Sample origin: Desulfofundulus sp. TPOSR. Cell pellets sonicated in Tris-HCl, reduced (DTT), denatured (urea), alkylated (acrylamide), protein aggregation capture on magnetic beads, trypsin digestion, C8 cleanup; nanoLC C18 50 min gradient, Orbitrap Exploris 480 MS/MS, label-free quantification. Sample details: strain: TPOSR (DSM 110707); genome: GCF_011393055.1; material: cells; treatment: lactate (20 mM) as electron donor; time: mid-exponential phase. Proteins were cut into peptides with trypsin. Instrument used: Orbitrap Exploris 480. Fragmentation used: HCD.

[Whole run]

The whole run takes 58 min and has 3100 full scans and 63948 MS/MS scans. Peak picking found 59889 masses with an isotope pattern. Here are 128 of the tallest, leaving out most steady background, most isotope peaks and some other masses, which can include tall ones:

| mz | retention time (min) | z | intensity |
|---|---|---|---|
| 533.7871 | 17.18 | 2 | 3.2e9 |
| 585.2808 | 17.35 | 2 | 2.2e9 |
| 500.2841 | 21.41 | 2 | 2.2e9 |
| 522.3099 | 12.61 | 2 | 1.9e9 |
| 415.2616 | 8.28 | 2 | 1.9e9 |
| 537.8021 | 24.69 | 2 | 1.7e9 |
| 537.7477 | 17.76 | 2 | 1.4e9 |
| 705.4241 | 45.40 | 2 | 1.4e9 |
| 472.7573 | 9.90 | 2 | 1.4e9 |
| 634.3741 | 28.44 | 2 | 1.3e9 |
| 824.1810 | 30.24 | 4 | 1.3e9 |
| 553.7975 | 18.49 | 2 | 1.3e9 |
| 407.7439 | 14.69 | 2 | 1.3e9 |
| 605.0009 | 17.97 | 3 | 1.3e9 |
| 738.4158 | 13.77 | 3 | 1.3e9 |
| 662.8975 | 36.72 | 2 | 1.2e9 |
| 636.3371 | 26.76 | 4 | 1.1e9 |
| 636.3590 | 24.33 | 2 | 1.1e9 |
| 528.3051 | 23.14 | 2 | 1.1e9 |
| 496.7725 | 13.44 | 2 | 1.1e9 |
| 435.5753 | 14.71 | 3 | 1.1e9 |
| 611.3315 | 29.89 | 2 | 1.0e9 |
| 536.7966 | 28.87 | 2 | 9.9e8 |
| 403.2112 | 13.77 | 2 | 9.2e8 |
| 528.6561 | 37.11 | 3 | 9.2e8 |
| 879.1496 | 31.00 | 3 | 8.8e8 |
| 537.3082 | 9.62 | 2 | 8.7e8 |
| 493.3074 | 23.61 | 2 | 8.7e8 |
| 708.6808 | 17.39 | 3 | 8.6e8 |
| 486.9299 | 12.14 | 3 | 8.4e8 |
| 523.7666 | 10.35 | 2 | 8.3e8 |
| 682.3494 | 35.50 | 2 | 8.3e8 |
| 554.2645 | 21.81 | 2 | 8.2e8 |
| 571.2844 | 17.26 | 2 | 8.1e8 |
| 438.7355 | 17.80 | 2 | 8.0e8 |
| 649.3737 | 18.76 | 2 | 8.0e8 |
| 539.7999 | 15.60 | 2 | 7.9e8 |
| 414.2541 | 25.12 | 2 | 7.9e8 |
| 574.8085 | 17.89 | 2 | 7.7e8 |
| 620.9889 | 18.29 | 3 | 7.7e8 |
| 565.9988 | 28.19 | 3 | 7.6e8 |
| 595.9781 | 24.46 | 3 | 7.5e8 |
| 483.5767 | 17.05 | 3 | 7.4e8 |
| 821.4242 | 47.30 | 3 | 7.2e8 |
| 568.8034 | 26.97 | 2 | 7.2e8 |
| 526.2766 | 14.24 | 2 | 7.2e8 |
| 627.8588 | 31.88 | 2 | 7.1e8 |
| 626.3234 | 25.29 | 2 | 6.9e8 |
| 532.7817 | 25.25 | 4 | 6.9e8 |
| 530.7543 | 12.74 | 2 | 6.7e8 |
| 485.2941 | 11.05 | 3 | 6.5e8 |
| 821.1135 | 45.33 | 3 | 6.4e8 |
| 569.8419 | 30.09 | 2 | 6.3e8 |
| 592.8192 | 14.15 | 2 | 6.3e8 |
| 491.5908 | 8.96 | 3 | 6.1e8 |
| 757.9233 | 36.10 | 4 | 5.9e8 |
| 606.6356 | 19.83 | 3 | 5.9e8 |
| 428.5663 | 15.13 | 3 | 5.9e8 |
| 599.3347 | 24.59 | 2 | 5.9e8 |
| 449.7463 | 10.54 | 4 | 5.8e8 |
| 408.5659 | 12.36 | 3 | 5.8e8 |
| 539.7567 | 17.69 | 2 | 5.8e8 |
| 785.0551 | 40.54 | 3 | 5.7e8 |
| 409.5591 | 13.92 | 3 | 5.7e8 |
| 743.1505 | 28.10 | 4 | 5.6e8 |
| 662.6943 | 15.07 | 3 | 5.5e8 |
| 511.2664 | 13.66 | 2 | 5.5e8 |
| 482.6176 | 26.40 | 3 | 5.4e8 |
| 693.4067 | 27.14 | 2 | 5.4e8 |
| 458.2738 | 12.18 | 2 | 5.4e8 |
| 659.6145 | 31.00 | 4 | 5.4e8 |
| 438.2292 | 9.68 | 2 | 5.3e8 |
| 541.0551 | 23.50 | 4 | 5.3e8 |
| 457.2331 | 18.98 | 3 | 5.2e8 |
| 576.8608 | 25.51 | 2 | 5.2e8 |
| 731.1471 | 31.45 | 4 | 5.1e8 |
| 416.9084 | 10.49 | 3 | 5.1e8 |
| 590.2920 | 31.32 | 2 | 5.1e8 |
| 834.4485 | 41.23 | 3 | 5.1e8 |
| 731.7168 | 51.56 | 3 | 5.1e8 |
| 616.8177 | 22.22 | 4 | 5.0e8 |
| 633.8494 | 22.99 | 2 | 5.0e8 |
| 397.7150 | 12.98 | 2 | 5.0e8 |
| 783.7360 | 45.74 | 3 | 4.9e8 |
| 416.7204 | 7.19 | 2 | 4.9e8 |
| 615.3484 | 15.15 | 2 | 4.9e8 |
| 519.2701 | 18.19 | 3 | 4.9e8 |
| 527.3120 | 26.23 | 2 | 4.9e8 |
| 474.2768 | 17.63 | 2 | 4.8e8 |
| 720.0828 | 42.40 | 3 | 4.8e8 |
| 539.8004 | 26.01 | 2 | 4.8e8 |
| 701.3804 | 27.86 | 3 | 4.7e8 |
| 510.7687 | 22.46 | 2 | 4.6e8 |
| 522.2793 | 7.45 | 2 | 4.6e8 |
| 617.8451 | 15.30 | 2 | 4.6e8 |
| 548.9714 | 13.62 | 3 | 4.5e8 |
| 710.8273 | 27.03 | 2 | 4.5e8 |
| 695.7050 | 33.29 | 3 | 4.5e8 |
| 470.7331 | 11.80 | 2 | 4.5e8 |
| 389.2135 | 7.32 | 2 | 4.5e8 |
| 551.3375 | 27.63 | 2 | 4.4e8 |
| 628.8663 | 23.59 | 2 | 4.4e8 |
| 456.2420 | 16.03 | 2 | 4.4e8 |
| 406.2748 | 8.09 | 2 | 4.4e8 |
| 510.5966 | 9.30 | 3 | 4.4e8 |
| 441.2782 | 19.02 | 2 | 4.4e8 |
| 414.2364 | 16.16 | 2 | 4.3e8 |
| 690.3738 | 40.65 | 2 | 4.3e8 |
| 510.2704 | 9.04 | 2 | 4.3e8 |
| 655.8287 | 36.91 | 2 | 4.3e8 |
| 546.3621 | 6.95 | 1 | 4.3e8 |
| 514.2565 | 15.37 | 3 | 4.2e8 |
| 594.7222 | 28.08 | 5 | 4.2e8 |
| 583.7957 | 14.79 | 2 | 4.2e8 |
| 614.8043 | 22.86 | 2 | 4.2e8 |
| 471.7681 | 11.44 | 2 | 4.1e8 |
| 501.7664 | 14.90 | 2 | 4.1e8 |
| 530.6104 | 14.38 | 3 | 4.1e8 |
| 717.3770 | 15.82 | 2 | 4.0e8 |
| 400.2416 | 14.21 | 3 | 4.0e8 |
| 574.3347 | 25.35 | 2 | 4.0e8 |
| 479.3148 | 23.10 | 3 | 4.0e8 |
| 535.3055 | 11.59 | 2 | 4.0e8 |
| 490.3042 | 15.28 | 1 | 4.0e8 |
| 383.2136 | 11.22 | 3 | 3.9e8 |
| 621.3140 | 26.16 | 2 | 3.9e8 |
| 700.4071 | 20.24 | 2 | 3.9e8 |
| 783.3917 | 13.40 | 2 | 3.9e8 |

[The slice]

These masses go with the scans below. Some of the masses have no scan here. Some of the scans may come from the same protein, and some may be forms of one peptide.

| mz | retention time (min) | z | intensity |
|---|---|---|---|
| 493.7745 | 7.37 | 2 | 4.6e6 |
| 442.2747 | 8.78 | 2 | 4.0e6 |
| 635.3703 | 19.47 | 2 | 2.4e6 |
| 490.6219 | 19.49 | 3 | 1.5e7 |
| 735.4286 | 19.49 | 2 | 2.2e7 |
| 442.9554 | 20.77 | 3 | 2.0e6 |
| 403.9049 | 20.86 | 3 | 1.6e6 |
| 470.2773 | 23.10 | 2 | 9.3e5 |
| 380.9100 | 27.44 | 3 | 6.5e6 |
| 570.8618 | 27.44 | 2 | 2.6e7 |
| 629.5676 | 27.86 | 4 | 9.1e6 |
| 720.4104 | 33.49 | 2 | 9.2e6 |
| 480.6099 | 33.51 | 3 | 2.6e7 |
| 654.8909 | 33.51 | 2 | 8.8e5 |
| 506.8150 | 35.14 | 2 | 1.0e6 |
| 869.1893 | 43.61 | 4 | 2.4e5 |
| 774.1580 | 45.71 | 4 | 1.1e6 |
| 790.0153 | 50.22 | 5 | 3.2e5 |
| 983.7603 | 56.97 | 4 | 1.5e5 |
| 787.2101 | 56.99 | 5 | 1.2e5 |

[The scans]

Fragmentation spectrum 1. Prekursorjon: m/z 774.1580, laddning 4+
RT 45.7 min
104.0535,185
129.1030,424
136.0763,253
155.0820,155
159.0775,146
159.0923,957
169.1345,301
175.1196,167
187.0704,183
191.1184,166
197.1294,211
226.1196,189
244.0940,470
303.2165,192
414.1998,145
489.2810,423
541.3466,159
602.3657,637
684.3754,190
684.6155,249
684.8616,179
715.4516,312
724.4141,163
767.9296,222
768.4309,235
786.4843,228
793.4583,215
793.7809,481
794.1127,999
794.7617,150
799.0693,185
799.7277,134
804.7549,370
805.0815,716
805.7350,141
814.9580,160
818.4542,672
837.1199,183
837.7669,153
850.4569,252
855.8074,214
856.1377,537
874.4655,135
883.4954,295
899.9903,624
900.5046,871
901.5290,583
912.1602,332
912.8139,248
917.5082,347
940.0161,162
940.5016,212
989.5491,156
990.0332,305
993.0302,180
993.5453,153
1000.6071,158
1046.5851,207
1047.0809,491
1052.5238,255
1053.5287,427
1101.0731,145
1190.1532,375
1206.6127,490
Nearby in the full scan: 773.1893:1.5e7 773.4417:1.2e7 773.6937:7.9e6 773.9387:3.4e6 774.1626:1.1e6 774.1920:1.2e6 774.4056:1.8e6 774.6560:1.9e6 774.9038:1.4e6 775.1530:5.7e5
What each peak is:
imm(Y)	136.0763
imm(W)	159.0923
y1	175.1196
a2	191.1184
y12++	724.4141
y13++	767.9296
y13++ iso1	768.4309
y14++	818.4542
y21+++	837.7669
y15++	899.9903
y16++	993.0302
y20++	1206.6127
Best hit: AFGPLPVPDTNWYTSNFFRLEAVAKPR - 0.90
Protein: N(4)-bis(aminopropyl)spermidine synthase (bpsA, A0A1M6B2Q3, Desulfofundulus thermosubterraneus)
Likely interfering peptide: GAWLSTHGELPVEKTLTGVLVNAIIGEKR, 4+, precursor 772.94. Ions: y2 303.2165, y4 489.2810, y5 602.3657, y6 715.4516, y7 786.4843, b10 1052.5238

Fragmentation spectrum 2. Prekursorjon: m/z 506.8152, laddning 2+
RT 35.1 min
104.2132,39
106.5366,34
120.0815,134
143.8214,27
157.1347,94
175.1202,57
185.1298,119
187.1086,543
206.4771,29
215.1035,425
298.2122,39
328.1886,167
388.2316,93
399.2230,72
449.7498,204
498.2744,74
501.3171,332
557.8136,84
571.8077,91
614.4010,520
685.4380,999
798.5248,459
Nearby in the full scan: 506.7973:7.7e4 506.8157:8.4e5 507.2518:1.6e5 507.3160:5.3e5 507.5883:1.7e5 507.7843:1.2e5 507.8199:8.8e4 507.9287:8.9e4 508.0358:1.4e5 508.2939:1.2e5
What each peak is:
int IA-CO	157.1347
y1	175.1202
int IA	185.1298
a2	187.1086
b2	215.1035
int IAI	298.2122
b3	328.1886
y3	388.2316
b4	399.2230
y4	501.3171
y5	614.4010
y6	685.4380
y7	798.5248
Best hit: DVIAILNVR - 0.99
Protein: DUF370 domain-containing protein (SAMN02745219_00790, A0A1M6D1N4, Desulfofundulus thermosubterraneus)

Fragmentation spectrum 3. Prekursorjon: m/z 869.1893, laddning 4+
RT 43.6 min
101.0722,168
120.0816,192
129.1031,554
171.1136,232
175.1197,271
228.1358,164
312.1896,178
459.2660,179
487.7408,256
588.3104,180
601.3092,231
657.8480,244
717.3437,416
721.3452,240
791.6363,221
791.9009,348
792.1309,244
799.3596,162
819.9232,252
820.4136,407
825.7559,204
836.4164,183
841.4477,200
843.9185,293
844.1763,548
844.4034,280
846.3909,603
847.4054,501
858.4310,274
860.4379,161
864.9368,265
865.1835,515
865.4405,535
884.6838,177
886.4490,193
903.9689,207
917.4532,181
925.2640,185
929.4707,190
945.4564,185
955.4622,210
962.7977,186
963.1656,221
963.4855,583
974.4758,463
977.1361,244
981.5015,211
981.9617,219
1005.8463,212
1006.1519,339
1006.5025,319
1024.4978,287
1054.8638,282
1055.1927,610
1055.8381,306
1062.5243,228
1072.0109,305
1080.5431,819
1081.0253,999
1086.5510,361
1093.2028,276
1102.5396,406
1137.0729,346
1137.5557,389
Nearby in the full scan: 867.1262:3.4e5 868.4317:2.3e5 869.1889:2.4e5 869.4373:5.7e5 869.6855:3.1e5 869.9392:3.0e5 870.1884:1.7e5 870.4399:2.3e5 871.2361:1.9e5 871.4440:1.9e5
What each peak is:
imm(Q)	101.0722
imm(F)	120.0816
a2	171.1136
y1	175.1197
b3	312.1896
b4	459.2660
y7++	487.7408
b5	588.3104
y9++	601.3092
y10++	657.8480
y5	717.3437
b14-H2O++	819.9232
b14-NH3++	820.4136
y6	846.3909
prec-NH3++++	864.9368
prec-NH3++++ iso1	865.1835
prec-NH3++++ iso2	865.4405
b8	955.4622
y24+++	962.7977
b25+++	963.4855
y7	974.4758
y25+++	1005.8463
y26+++	1054.8638
y26+++ iso1	1055.1927
b19-NH3++	1072.0109
b19++	1080.5431
y8	1102.5396
b20++	1137.0729
Best hit: TPIFEHTELFERGVGETTDIVQKEMYTFR - 0.90
Protein: Histidine--tRNA ligase (hisS, A0A1M6IEE6, Desulfofundulus thermosubterraneus)

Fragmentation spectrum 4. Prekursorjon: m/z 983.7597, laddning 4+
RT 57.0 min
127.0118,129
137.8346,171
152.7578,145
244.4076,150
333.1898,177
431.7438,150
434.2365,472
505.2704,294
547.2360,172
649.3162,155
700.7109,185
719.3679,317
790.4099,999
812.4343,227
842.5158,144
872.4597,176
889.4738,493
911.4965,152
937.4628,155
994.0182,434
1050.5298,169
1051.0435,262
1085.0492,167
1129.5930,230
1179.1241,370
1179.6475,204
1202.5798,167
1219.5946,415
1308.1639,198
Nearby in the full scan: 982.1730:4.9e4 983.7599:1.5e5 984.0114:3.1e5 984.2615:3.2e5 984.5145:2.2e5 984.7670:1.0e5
What each peak is:
y3	333.1898
y4	434.2365
y5	505.2704
b13++	649.3162
b20+++	700.7109
y7	719.3679
y8	790.4099
b8	812.4343
y9-NH3	872.4597
y9	889.4738
b9	911.4965
b18++	937.4628
b19++	994.0182
b21-H2O++	1085.0492
b22++	1129.5930
b23++	1179.1241
y12-NH3	1202.5798
y12	1219.5946
Best hit: EADRGLAVVEEAGTAFKEILSAVQEVDSQVADVATASR - 0.90
Protein: Methyl-accepting chemotaxis protein (SAMN02745219_00167, A0A1M6AJZ8, Desulfofundulus thermosubterraneus)

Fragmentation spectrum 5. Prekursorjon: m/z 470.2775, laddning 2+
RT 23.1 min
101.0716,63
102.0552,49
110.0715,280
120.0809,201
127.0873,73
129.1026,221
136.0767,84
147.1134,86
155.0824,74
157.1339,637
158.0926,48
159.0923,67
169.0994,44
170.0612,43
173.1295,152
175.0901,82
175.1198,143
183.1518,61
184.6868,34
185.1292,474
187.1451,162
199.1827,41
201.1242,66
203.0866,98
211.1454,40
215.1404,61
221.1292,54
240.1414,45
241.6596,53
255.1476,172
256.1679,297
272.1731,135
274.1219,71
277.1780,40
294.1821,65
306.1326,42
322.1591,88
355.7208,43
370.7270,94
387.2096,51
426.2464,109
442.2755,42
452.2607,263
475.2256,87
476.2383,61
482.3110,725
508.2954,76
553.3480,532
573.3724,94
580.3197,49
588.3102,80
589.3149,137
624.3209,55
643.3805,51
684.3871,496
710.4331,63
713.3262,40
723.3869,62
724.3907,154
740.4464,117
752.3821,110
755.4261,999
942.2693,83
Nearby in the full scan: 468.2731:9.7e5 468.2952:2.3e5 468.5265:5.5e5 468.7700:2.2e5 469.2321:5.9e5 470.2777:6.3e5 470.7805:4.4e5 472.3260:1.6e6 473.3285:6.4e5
What each peak is:
a2	157.1339
y1-NH3	158.0926
int AP	169.0994
int AM-CO	175.0901
y1	175.1198
int PI-CO	183.1518
b2	185.1292
int AM	203.0866
int PI	211.1454
y4++	241.6596
y2-NH3	255.1476
b3	256.1679
y2	272.1731
int AMA	274.1219
y5++	277.1780
b4	387.2096
y8-NH3++	426.2464
y4	482.3110
y5	553.3480
y6	684.3871
y7	755.4261
Best hit: ALAMAPIPR - 0.99
Protein: Acetyltransferase (SAMN02745219_02323, A0A1M6IHG4, Desulfofundulus thermosubterraneus)

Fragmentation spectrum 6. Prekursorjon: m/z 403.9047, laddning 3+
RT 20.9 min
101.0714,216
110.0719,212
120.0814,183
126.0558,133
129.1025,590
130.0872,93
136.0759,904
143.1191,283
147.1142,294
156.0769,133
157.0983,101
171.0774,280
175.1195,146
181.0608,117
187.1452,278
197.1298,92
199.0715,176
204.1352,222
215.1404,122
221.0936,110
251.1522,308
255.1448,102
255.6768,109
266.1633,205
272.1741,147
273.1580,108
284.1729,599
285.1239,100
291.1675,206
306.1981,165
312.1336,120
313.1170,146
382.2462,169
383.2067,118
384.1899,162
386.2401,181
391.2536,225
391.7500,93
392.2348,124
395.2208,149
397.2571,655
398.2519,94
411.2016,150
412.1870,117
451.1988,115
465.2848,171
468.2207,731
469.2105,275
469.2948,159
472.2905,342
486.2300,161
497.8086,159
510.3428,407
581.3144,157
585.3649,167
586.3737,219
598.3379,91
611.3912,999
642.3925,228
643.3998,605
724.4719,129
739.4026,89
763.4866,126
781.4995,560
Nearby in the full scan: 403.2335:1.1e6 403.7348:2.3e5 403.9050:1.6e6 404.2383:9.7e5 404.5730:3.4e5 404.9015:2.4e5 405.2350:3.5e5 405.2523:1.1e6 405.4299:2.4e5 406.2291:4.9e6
What each peak is:
a1	101.0714
imm(H)	110.0719
y1-H2O	129.1025
y1-NH3	130.0872
y1	147.1142
int GV	157.0983
int LT-CO	187.1452
int LT-H2O	197.1298
b2-NH3	199.0715
int LT	215.1404
int LH	251.1522
y4++	255.6768
y2-H2O	266.1633
y2	284.1729
y5++	306.1981
b4-H2O	312.1336
b4-NH3	313.1170
y7-H2O++	382.2462
y7++	391.2536
y3	397.2571
b5-H2O	411.2016
b5-NH3	412.1870
int TILH	465.2848
b6-H2O	468.2207
b6-NH3	469.2105
y9++	469.2948
b6	486.2300
y10++	497.8086
y4	510.3428
b7-H2O	581.3144
y5	611.3912
y6	724.4719
y7-H2O	763.4866
y7	781.4995
Best hit: QSGGVGLTILHK - 0.85; or QSGGVGLTIIHK - 0.10
Protein: Acetyltransferase (SAMN02745219_02323, A0A1M6IHG4, Desulfofundulus thermosubterraneus)

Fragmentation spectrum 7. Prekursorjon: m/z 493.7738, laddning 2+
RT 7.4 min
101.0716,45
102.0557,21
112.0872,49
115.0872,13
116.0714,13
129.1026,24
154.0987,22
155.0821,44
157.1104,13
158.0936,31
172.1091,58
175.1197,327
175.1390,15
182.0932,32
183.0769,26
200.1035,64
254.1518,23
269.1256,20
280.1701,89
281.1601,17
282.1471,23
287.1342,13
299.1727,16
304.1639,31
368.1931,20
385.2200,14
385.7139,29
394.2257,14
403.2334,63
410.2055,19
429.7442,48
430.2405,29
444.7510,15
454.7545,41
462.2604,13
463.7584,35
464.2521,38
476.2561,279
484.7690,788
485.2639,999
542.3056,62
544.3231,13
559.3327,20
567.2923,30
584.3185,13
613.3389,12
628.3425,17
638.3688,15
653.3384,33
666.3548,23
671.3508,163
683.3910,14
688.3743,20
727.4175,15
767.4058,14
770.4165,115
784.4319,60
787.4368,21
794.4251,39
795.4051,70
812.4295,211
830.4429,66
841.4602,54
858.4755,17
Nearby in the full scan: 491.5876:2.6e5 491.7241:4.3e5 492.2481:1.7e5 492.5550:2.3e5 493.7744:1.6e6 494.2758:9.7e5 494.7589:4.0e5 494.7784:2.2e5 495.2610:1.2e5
What each peak is:
a1	101.0716
imm(E)	102.0557
imm(R-NH3)	112.0872
y1-H2O	157.1104
y1-NH3	158.0936
a2	172.1091
y1	175.1197
b2-H2O	182.0932
b2-NH3	183.0769
b2	200.1035
y4++	280.1701
b3-H2O	281.1601
b3-NH3	282.1471
y2-NH3	287.1342
b3	299.1727
y2	304.1639
y3-H2O	385.2200
y6-NH3++	385.7139
y6++	394.2257
y3	403.2334
b4-H2O	410.2055
y7++	429.7442
prec-H2O++	484.7690
prec-NH3++	485.2639
y4-NH3	542.3056
y4	559.3327
b5-NH3	567.2923
b5	584.3185
b6-NH3	666.3548
y5-NH3	671.3508
b6	683.3910
y5	688.3743
y6-NH3	770.4165
a7	784.4319
b7-H2O	794.4251
b7-NH3	795.4051
b7	812.4295
y7-NH3	841.4602
y7	858.4755
Best hit: QAVERVER - 0.99
Protein: Methyl-accepting chemotaxis protein (SAMN02745219_00167, A0A1M6AJZ8, Desulfofundulus thermosubterraneus)

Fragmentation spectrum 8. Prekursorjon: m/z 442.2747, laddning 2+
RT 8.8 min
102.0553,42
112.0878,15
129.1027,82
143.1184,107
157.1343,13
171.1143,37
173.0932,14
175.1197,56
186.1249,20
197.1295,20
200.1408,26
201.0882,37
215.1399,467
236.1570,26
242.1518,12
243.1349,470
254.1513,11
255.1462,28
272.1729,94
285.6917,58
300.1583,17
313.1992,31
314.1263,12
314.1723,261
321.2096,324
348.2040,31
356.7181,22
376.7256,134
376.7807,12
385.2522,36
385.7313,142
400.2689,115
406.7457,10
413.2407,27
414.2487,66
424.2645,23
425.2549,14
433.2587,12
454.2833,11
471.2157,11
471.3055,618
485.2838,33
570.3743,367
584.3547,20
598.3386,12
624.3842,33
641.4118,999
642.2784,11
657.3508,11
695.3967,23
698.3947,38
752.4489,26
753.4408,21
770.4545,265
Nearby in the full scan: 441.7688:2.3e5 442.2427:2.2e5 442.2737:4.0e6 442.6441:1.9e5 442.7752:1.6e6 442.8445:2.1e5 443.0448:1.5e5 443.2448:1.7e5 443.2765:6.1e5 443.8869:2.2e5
What each peak is:
imm(E)	102.0553
imm(R-NH3)	112.0878
int AV-CO	143.1184
int AV	171.1143
int EA-CO	173.0932
y1	175.1197
int AK	200.1408
int EA	201.0882
a2	215.1399
y4++	236.1570
int AVA	242.1518
b2	243.1349
y2-NH3	255.1462
y2	272.1729
y5++	285.6917
int EAV	300.1583
b3	314.1723
y6++	321.2096
y7-H2O++	376.7256
y7++	385.7313
y3	400.2689
b4	413.2407
y4-NH3	454.2833
y4	471.3055
y5	570.3743
y6-NH3	624.3842
y6	641.4118
y7-H2O	752.4489
y7	770.4545
Best hit: LEAVAKPR - 0.99
Protein: N(4)-bis(aminopropyl)spermidine synthase (bpsA, A0A1M6B2Q3, Desulfofundulus thermosubterraneus)

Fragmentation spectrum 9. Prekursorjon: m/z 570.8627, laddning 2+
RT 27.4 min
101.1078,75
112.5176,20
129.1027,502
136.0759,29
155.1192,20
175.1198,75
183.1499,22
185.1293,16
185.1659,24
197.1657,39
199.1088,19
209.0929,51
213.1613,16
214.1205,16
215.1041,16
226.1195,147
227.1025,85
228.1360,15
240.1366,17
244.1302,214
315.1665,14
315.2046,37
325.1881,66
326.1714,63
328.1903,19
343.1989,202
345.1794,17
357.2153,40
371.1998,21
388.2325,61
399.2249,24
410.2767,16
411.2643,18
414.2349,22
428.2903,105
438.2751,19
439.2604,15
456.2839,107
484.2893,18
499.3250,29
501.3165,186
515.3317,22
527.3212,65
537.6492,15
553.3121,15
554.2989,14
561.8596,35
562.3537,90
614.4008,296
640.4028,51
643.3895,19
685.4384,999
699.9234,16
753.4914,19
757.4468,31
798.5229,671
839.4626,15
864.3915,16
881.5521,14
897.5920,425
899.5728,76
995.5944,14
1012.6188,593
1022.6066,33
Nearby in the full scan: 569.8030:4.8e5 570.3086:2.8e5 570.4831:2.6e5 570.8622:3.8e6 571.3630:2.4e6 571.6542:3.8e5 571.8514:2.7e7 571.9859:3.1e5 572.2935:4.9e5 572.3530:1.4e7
Compared with scan 2, this peptide measures about 128.10 Da heavier. The peaks in common include scan 2's y1, y3, y4, y5, y6 and y7. Shifted by that mass: that scan's b2 to 343.1989 (b3 here), b3 to 456.2839 (b4 here), b4 to 527.3212 (b5 here).
What each peak is:
a1	101.1078
y1	175.1198
int IA	185.1293
int VI-CO	185.1659
int VI	213.1613
int NV	214.1205
int DV	215.1041
b2-H2O	226.1195
b2-NH3	227.1025
int LN	228.1360
b2	244.1302
a3	315.2046
b3-H2O	325.1881
b3-NH3	326.1714
int DVI	328.1903
b3	343.1989
y3	388.2325
int DVIA	399.2249
a4	428.2903
b4-H2O	438.2751
b4-NH3	439.2604
b4	456.2839
y4-NH3	484.2893
a5	499.3250
y4	501.3165
b5	527.3212
prec-H2O++	561.8596
prec-NH3++	562.3537
y5	614.4008
b6	640.4028
y6	685.4384
b7	753.4914
y7	798.5229
y8	897.5920
y9-NH3	995.5944
y9	1012.6188
Best hit: KDVIAILNVR - 0.99
Protein: DUF370 domain-containing protein (SAMN02745219_00790, A0A1M6D1N4, Desulfofundulus thermosubterraneus)

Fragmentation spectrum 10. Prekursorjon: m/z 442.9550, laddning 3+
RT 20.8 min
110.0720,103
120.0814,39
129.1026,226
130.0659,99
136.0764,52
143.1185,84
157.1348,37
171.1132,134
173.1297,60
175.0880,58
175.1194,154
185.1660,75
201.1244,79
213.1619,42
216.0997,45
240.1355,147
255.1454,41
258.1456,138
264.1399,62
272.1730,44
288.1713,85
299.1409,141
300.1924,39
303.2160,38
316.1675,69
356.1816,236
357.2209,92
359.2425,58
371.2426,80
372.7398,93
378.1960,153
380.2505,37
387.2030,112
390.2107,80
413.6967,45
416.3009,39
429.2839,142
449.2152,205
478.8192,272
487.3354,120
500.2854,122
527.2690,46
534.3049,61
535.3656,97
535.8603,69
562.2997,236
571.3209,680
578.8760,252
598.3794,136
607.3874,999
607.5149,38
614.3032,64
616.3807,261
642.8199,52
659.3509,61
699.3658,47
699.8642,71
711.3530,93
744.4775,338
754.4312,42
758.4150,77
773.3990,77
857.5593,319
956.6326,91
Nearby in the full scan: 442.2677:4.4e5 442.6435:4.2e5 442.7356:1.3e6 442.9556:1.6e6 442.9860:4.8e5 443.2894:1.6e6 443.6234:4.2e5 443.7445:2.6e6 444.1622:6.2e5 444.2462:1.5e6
What each peak is:
a2	143.1185
b2	171.1132
int SL-CO	173.1297
y1	175.1194
int LV-CO	185.1660
int SL	201.1244
int LV	213.1619
b3-H2O	240.1355
b3	258.1456
int SLV	300.1924
y2	303.2160
y6++	372.7398
y3	416.3009
y7++	429.2839
y8++	478.8192
y4	487.3354
y9++	535.3656
y10++	578.8760
y11-H2O++	598.3794
y11++	607.3874
y5	616.3807
y6	744.4775
y7	857.5593
y8	956.6326
Best hit: LGSLVIKEALKR - 0.99
Protein: acetyl-CoA C-acetyltransferase (GFC01_17625, A0A6N7IWV7, Desulfofundulus thermobenzoicus)

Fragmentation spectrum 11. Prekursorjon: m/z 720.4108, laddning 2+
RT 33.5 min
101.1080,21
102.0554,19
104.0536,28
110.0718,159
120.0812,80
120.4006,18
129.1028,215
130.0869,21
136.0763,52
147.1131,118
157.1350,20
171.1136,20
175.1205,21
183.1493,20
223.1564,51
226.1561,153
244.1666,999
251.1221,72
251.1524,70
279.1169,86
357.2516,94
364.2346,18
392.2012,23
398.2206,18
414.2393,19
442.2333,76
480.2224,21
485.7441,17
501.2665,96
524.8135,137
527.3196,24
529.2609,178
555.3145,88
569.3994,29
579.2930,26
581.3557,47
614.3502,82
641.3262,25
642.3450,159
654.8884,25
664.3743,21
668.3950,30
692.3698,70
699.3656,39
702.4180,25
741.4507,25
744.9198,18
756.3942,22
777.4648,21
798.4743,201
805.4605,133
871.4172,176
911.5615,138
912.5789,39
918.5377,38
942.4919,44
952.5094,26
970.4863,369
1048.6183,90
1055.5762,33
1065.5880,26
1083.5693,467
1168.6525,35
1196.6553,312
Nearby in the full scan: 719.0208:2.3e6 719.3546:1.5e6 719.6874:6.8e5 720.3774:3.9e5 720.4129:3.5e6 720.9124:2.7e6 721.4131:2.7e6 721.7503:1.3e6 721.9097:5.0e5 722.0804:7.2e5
What each peak is:
imm(K)	101.1080
imm(M)	104.0536
imm(H)	110.0718
imm(F)	120.0812
y1-H2O	129.1028
y1-NH3	130.0869
y1	147.1131
int LG	171.1136
int LH-CO	223.1564
y2-H2O	226.1561
y2	244.1666
a2	251.1221
int LH	251.1524
b2	279.1169
y3	357.2516
int LHL	364.2346
b3	392.2012
int FLH	398.2206
b9++	485.7441
a4	501.2665
y10++	524.8135
b4	529.2609
y5	569.3994
y11++	581.3557
a5	614.3502
b5	642.3450
y12++	654.8884
b6	699.3656
y7	741.4507
b7	756.3942
y8	798.4743
b8	871.4172
y9	911.5615
a9	942.4919
b9	970.4863
y10	1048.6183
a10	1055.5762
b10	1083.5693
a11	1168.6525
b11	1196.6553
Best hit: MFLHLGGDVIIPK - 0.99
Protein: DUF370 domain-containing protein (SAMN02745219_00790, A0A1M6D1N4, Desulfofundulus thermosubterraneus)

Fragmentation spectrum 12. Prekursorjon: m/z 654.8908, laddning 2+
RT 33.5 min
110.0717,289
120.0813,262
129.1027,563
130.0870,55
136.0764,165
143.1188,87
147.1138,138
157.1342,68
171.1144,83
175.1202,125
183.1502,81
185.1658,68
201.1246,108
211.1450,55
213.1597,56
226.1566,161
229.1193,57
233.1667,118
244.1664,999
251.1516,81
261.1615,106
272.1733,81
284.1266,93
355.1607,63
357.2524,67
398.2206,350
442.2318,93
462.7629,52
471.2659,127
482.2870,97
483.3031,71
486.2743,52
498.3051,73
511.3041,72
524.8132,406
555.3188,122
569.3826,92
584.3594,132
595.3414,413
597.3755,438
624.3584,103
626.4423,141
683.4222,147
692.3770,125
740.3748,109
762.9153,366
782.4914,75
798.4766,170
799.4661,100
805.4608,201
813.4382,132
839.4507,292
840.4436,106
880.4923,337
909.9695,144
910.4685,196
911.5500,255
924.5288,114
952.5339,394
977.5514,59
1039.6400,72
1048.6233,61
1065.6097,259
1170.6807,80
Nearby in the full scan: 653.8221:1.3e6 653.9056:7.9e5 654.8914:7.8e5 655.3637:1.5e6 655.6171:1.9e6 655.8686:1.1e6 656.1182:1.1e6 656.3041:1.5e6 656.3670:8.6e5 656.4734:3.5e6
Relative to scan 11, the neutral mass is about 131.04 Da lighter. Shared peaks include that scan's y1, y2, y3, y8, y9, y10 and y10++. Shifted by that mass: that scan's b3 to 261.1615 (b2 here), b4 to 398.2206 (b3 here), b5 to 511.3041 (b4 here), b8 to 740.3748 (b7 here), b9 to 839.4507 (b8 here).
What each peak is:
imm(H)	110.0717
imm(F)	120.0813
y1-H2O	129.1027
y1-NH3	130.0870
int LG-CO	143.1188
y1	147.1138
int LG	171.1144
int IP-CO	183.1502
int VI-CO	185.1658
int IP	211.1450
int VI	213.1597
y2-H2O	226.1566
a2	233.1667
y2	244.1664
int LH	251.1516
b2	261.1615
y3	357.2524
b3	398.2206
b4	511.3041
y10++	524.8132
b7	740.3748
y8	798.4766
b8	839.4507
y9	911.5500
a9	924.5288
b9	952.5339
y10	1048.6233
b10	1065.6097
Best hit: FLHLGGDVIIPK - 0.99
Protein: DUF370 domain-containing protein (SAMN02745219_00790, A0A1M6D1N4, Desulfofundulus thermosubterraneus)

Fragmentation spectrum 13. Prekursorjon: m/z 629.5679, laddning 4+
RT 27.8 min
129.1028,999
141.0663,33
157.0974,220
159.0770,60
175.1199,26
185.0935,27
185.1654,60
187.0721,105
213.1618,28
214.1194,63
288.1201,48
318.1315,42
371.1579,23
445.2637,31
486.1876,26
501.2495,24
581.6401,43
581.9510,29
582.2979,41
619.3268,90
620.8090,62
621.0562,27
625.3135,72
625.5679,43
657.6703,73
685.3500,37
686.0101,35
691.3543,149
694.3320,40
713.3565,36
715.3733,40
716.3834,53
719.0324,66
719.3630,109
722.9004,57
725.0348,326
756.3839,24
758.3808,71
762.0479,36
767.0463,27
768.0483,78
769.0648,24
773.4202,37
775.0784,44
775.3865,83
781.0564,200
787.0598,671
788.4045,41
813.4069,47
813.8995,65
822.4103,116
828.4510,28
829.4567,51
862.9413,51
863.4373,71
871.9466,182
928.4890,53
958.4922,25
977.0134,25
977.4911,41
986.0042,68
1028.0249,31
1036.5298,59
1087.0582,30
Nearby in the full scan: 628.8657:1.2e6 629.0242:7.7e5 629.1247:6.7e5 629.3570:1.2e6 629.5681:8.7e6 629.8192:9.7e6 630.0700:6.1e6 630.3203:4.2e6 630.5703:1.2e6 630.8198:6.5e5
What each peak is:
a2	129.1028
b2	157.0974
int GE-CO	159.0770
y1	175.1199
int IV-CO	185.1654
int GE	187.0721
int IV	213.1618
b3	214.1194
int GET	288.1201
int TTD	318.1315
y4	445.2637
y14+++	581.6401
y15+++	619.3268
b12-NH3++	620.8090
prec-NH3++++	625.3135
prec-NH3++++ iso1	625.5679
y16+++	657.6703
y17+++	691.3543
y11++	694.3320
y6	716.3834
y18+++	725.0348
y12++	758.3808
b20+++	762.0479
y19+++	768.0483
b21+++	781.0564
y20+++	787.0598
y13-H2O++	813.4069
y13-NH3++	813.8995
y13++	822.4103
y14-H2O++	862.9413
y14-NH3++	863.4373
y14++	871.9466
y15++	928.4890
y16-NH3++	977.4911
y16++	986.0042
y17-NH3++	1028.0249
y17++	1036.5298
y18++	1087.0582
Best hit: GVGETTDIVQKEMYTFRDRGGR - 0.99
Protein: Histidine--tRNA ligase (hisS, A0A1M6IEE6, Desulfofundulus thermosubterraneus)

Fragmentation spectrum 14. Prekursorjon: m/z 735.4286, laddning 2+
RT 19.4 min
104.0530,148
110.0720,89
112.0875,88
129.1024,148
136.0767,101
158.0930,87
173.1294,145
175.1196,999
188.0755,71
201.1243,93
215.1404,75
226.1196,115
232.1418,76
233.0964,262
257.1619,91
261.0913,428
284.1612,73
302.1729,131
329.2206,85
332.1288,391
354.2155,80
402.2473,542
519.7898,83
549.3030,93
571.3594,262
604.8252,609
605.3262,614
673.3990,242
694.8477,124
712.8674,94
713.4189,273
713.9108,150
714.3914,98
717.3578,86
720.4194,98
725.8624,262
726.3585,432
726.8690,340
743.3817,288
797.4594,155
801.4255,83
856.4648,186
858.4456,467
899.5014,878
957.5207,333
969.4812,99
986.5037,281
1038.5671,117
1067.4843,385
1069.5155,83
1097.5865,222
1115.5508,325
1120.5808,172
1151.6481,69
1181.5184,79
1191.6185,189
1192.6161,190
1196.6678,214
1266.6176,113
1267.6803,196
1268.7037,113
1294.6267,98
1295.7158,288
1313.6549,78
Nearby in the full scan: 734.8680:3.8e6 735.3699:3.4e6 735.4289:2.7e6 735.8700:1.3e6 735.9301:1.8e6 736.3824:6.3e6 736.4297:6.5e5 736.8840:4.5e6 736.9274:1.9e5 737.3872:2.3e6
What each peak is:
imm(R-NH3)	112.0875
y1-NH3	158.0930
a2	173.1294
y1	175.1196
b2	201.1243
y2-NH3	257.1619
b3-H2O	284.1612
b3	302.1729
y10-NH3++	519.7898
b11++	549.3030
b5	571.3594
y7	673.3990
b7	797.4594
y9	899.5014
y10-NH3	1038.5671
b11	1097.5865
y11-NH3	1151.6481
b12	1196.6678
Best hit: SITLRPEGTAAVVR - 0.99
Protein: Histidine--tRNA ligase (hisS, A0A1M6IEE6, Desulfofundulus thermosubterraneus)

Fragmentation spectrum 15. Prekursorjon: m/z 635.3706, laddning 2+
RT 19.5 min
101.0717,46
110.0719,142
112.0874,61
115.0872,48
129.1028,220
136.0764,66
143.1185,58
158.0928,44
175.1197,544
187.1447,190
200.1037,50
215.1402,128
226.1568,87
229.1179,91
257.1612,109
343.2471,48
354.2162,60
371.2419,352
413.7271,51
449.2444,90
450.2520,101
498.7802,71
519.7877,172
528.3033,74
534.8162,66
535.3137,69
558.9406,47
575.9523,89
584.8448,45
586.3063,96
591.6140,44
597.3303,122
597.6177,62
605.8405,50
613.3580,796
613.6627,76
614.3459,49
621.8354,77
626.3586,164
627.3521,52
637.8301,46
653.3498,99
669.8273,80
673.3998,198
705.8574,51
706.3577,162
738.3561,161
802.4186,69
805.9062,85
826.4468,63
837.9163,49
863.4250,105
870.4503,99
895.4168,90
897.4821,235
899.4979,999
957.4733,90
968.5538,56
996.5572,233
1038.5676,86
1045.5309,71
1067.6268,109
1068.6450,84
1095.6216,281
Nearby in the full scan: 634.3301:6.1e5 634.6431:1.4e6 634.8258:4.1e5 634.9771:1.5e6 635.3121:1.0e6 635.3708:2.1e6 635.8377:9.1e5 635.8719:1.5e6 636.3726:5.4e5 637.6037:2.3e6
Relative to scan 14, this peptide measures about 200.12 Da lighter. The two peak together, so the shorter may have broken off the longer in the ion source. The peaks in common include scan 14's y1, y7 and y9. Shifted by that mass, divided by the ion's charge: scan 14's b5 to 371.2419 (b3 here), b11 to 897.4821 (b9 here), b11++ to 449.2444 (b9++ here), b12 to 996.5572 (b10 here).
What each peak is:
imm(R-NH3)	112.0874
y1-NH3	158.0928
y1	175.1197
a2	187.1447
b2	215.1402
y2-NH3	257.1612
a3	343.2471
b3-NH3	354.2162
b3	371.2419
b8++	413.7271
b9++	449.2444
y9++	450.2520
b10++	498.7802
y10-NH3++	519.7877
y10++	528.3033
y11++	584.8448
prec-H2O++	626.3586
y7	673.3998
b8	826.4468
b9	897.4821
y9	899.4979
a10	968.5538
b10	996.5572
y10-NH3	1038.5676
a11	1067.6268
b11	1095.6216
Best hit: TLRPEGTAAVVR - 0.99
Protein: Histidine--tRNA ligase (hisS, A0A1M6IEE6, Desulfofundulus thermosubterraneus)

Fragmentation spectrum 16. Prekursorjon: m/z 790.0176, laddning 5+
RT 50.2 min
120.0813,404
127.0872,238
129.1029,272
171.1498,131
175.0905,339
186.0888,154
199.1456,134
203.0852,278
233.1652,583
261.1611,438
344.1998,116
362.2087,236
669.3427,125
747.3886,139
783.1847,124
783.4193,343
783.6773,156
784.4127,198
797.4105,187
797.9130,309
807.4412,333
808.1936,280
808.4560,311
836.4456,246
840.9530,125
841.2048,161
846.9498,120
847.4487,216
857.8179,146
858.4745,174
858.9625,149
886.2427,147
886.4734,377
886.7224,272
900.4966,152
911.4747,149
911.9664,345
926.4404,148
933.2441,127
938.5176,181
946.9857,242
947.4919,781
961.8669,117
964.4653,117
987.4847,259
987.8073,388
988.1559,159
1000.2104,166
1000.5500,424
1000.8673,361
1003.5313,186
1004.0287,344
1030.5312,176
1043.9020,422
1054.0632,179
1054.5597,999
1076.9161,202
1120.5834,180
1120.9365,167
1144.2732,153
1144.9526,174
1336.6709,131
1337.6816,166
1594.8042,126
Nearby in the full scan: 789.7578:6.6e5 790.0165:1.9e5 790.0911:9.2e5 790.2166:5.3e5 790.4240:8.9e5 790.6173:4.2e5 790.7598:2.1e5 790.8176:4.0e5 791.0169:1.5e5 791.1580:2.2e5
What each peak is: nothing assigned
Best hit: unknown

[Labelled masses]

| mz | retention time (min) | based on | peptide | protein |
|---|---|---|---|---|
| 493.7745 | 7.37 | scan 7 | QAVERVER | Methyl-accepting chemotaxis protein (A0A1M6AJZ8) |
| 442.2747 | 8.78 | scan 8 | LEAVAKPR | bpsA |
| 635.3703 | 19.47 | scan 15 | TLRPEGTAAVVR | hisS |
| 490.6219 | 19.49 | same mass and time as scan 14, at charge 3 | SITLRPEGTAAVVR | hisS |
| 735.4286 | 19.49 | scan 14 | SITLRPEGTAAVVR | hisS |
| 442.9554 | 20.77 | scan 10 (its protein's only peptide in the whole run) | LGSLVIKEALKR | acetyl-CoA C-acetyltransferase (A0A6N7IWV7) (rests on one peptide) |
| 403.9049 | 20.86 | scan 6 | QSGGVGLTILHK | Acetyltransferase (A0A1M6IHG4) |
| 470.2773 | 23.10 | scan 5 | ALAMAPIPR | Acetyltransferase (A0A1M6IHG4) |
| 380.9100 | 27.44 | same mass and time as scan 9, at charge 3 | KDVIAILNVR | DUF370 domain-containing protein (A0A1M6D1N4) |
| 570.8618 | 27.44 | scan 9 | KDVIAILNVR | DUF370 domain-containing protein (A0A1M6D1N4) |
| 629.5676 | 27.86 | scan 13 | GVGETTDIVQKEMYTFRDRGGR | hisS |
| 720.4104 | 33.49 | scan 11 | MFLHLGGDVIIPK | DUF370 domain-containing protein (A0A1M6D1N4) |
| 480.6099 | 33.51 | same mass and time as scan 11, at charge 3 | MFLHLGGDVIIPK | DUF370 domain-containing protein (A0A1M6D1N4) |
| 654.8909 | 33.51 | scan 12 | FLHLGGDVIIPK | DUF370 domain-containing protein (A0A1M6D1N4) |
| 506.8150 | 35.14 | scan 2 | DVIAILNVR | DUF370 domain-containing protein (A0A1M6D1N4) |
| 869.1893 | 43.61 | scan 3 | TPIFEHTELFERGVGETTDIVQKEMYTFR | hisS |
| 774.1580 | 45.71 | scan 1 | AFGPLPVPDTNWYTSNFFRLEAVAKPR | bpsA |
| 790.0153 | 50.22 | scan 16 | not assigned | - |
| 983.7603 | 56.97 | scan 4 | EADRGLAVVEEAGTAFKEILSAVQEVDSQVADVATASR | Methyl-accepting chemotaxis protein (A0A1M6AJZ8) |
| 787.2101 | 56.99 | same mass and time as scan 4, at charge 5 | EADRGLAVVEEAGTAFKEILSAVQEVDSQVADVATASR | Methyl-accepting chemotaxis protein (A0A1M6AJZ8) |

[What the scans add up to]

- Scans 1 and 8: 2 peptides of N(4)-bis(aminopropyl)spermidine synthase (bpsA, A0A1M6B2Q3, Desulfofundulus thermosubterraneus). These scans cover residues 295-321 of its 345 residues.
- Scans 2, 9, 11 and 12: 4 peptides of DUF370 domain-containing protein (SAMN02745219_00790, A0A1M6D1N4, Desulfofundulus thermosubterraneus). These scans cover residues 1-23 of its 84 residues.
- Scans 3, 13, 14 and 15: 4 peptides of Histidine--tRNA ligase (hisS, A0A1M6IEE6, Desulfofundulus thermosubterraneus). These scans cover residues 41-88 of its 424 residues.
- Scans 4 and 7: 2 peptides of Methyl-accepting chemotaxis protein (SAMN02745219_00167, A0A1M6AJZ8, Desulfofundulus thermosubterraneus). These scans cover residues 111-118 and 206-243 of its 289 residues.
- Scans 5 and 6: 2 peptides of Acetyltransferase (SAMN02745219_02323, A0A1M6IHG4, Desulfofundulus thermosubterraneus). These scans cover residues 166-177 and 294-302 of its 464 residues.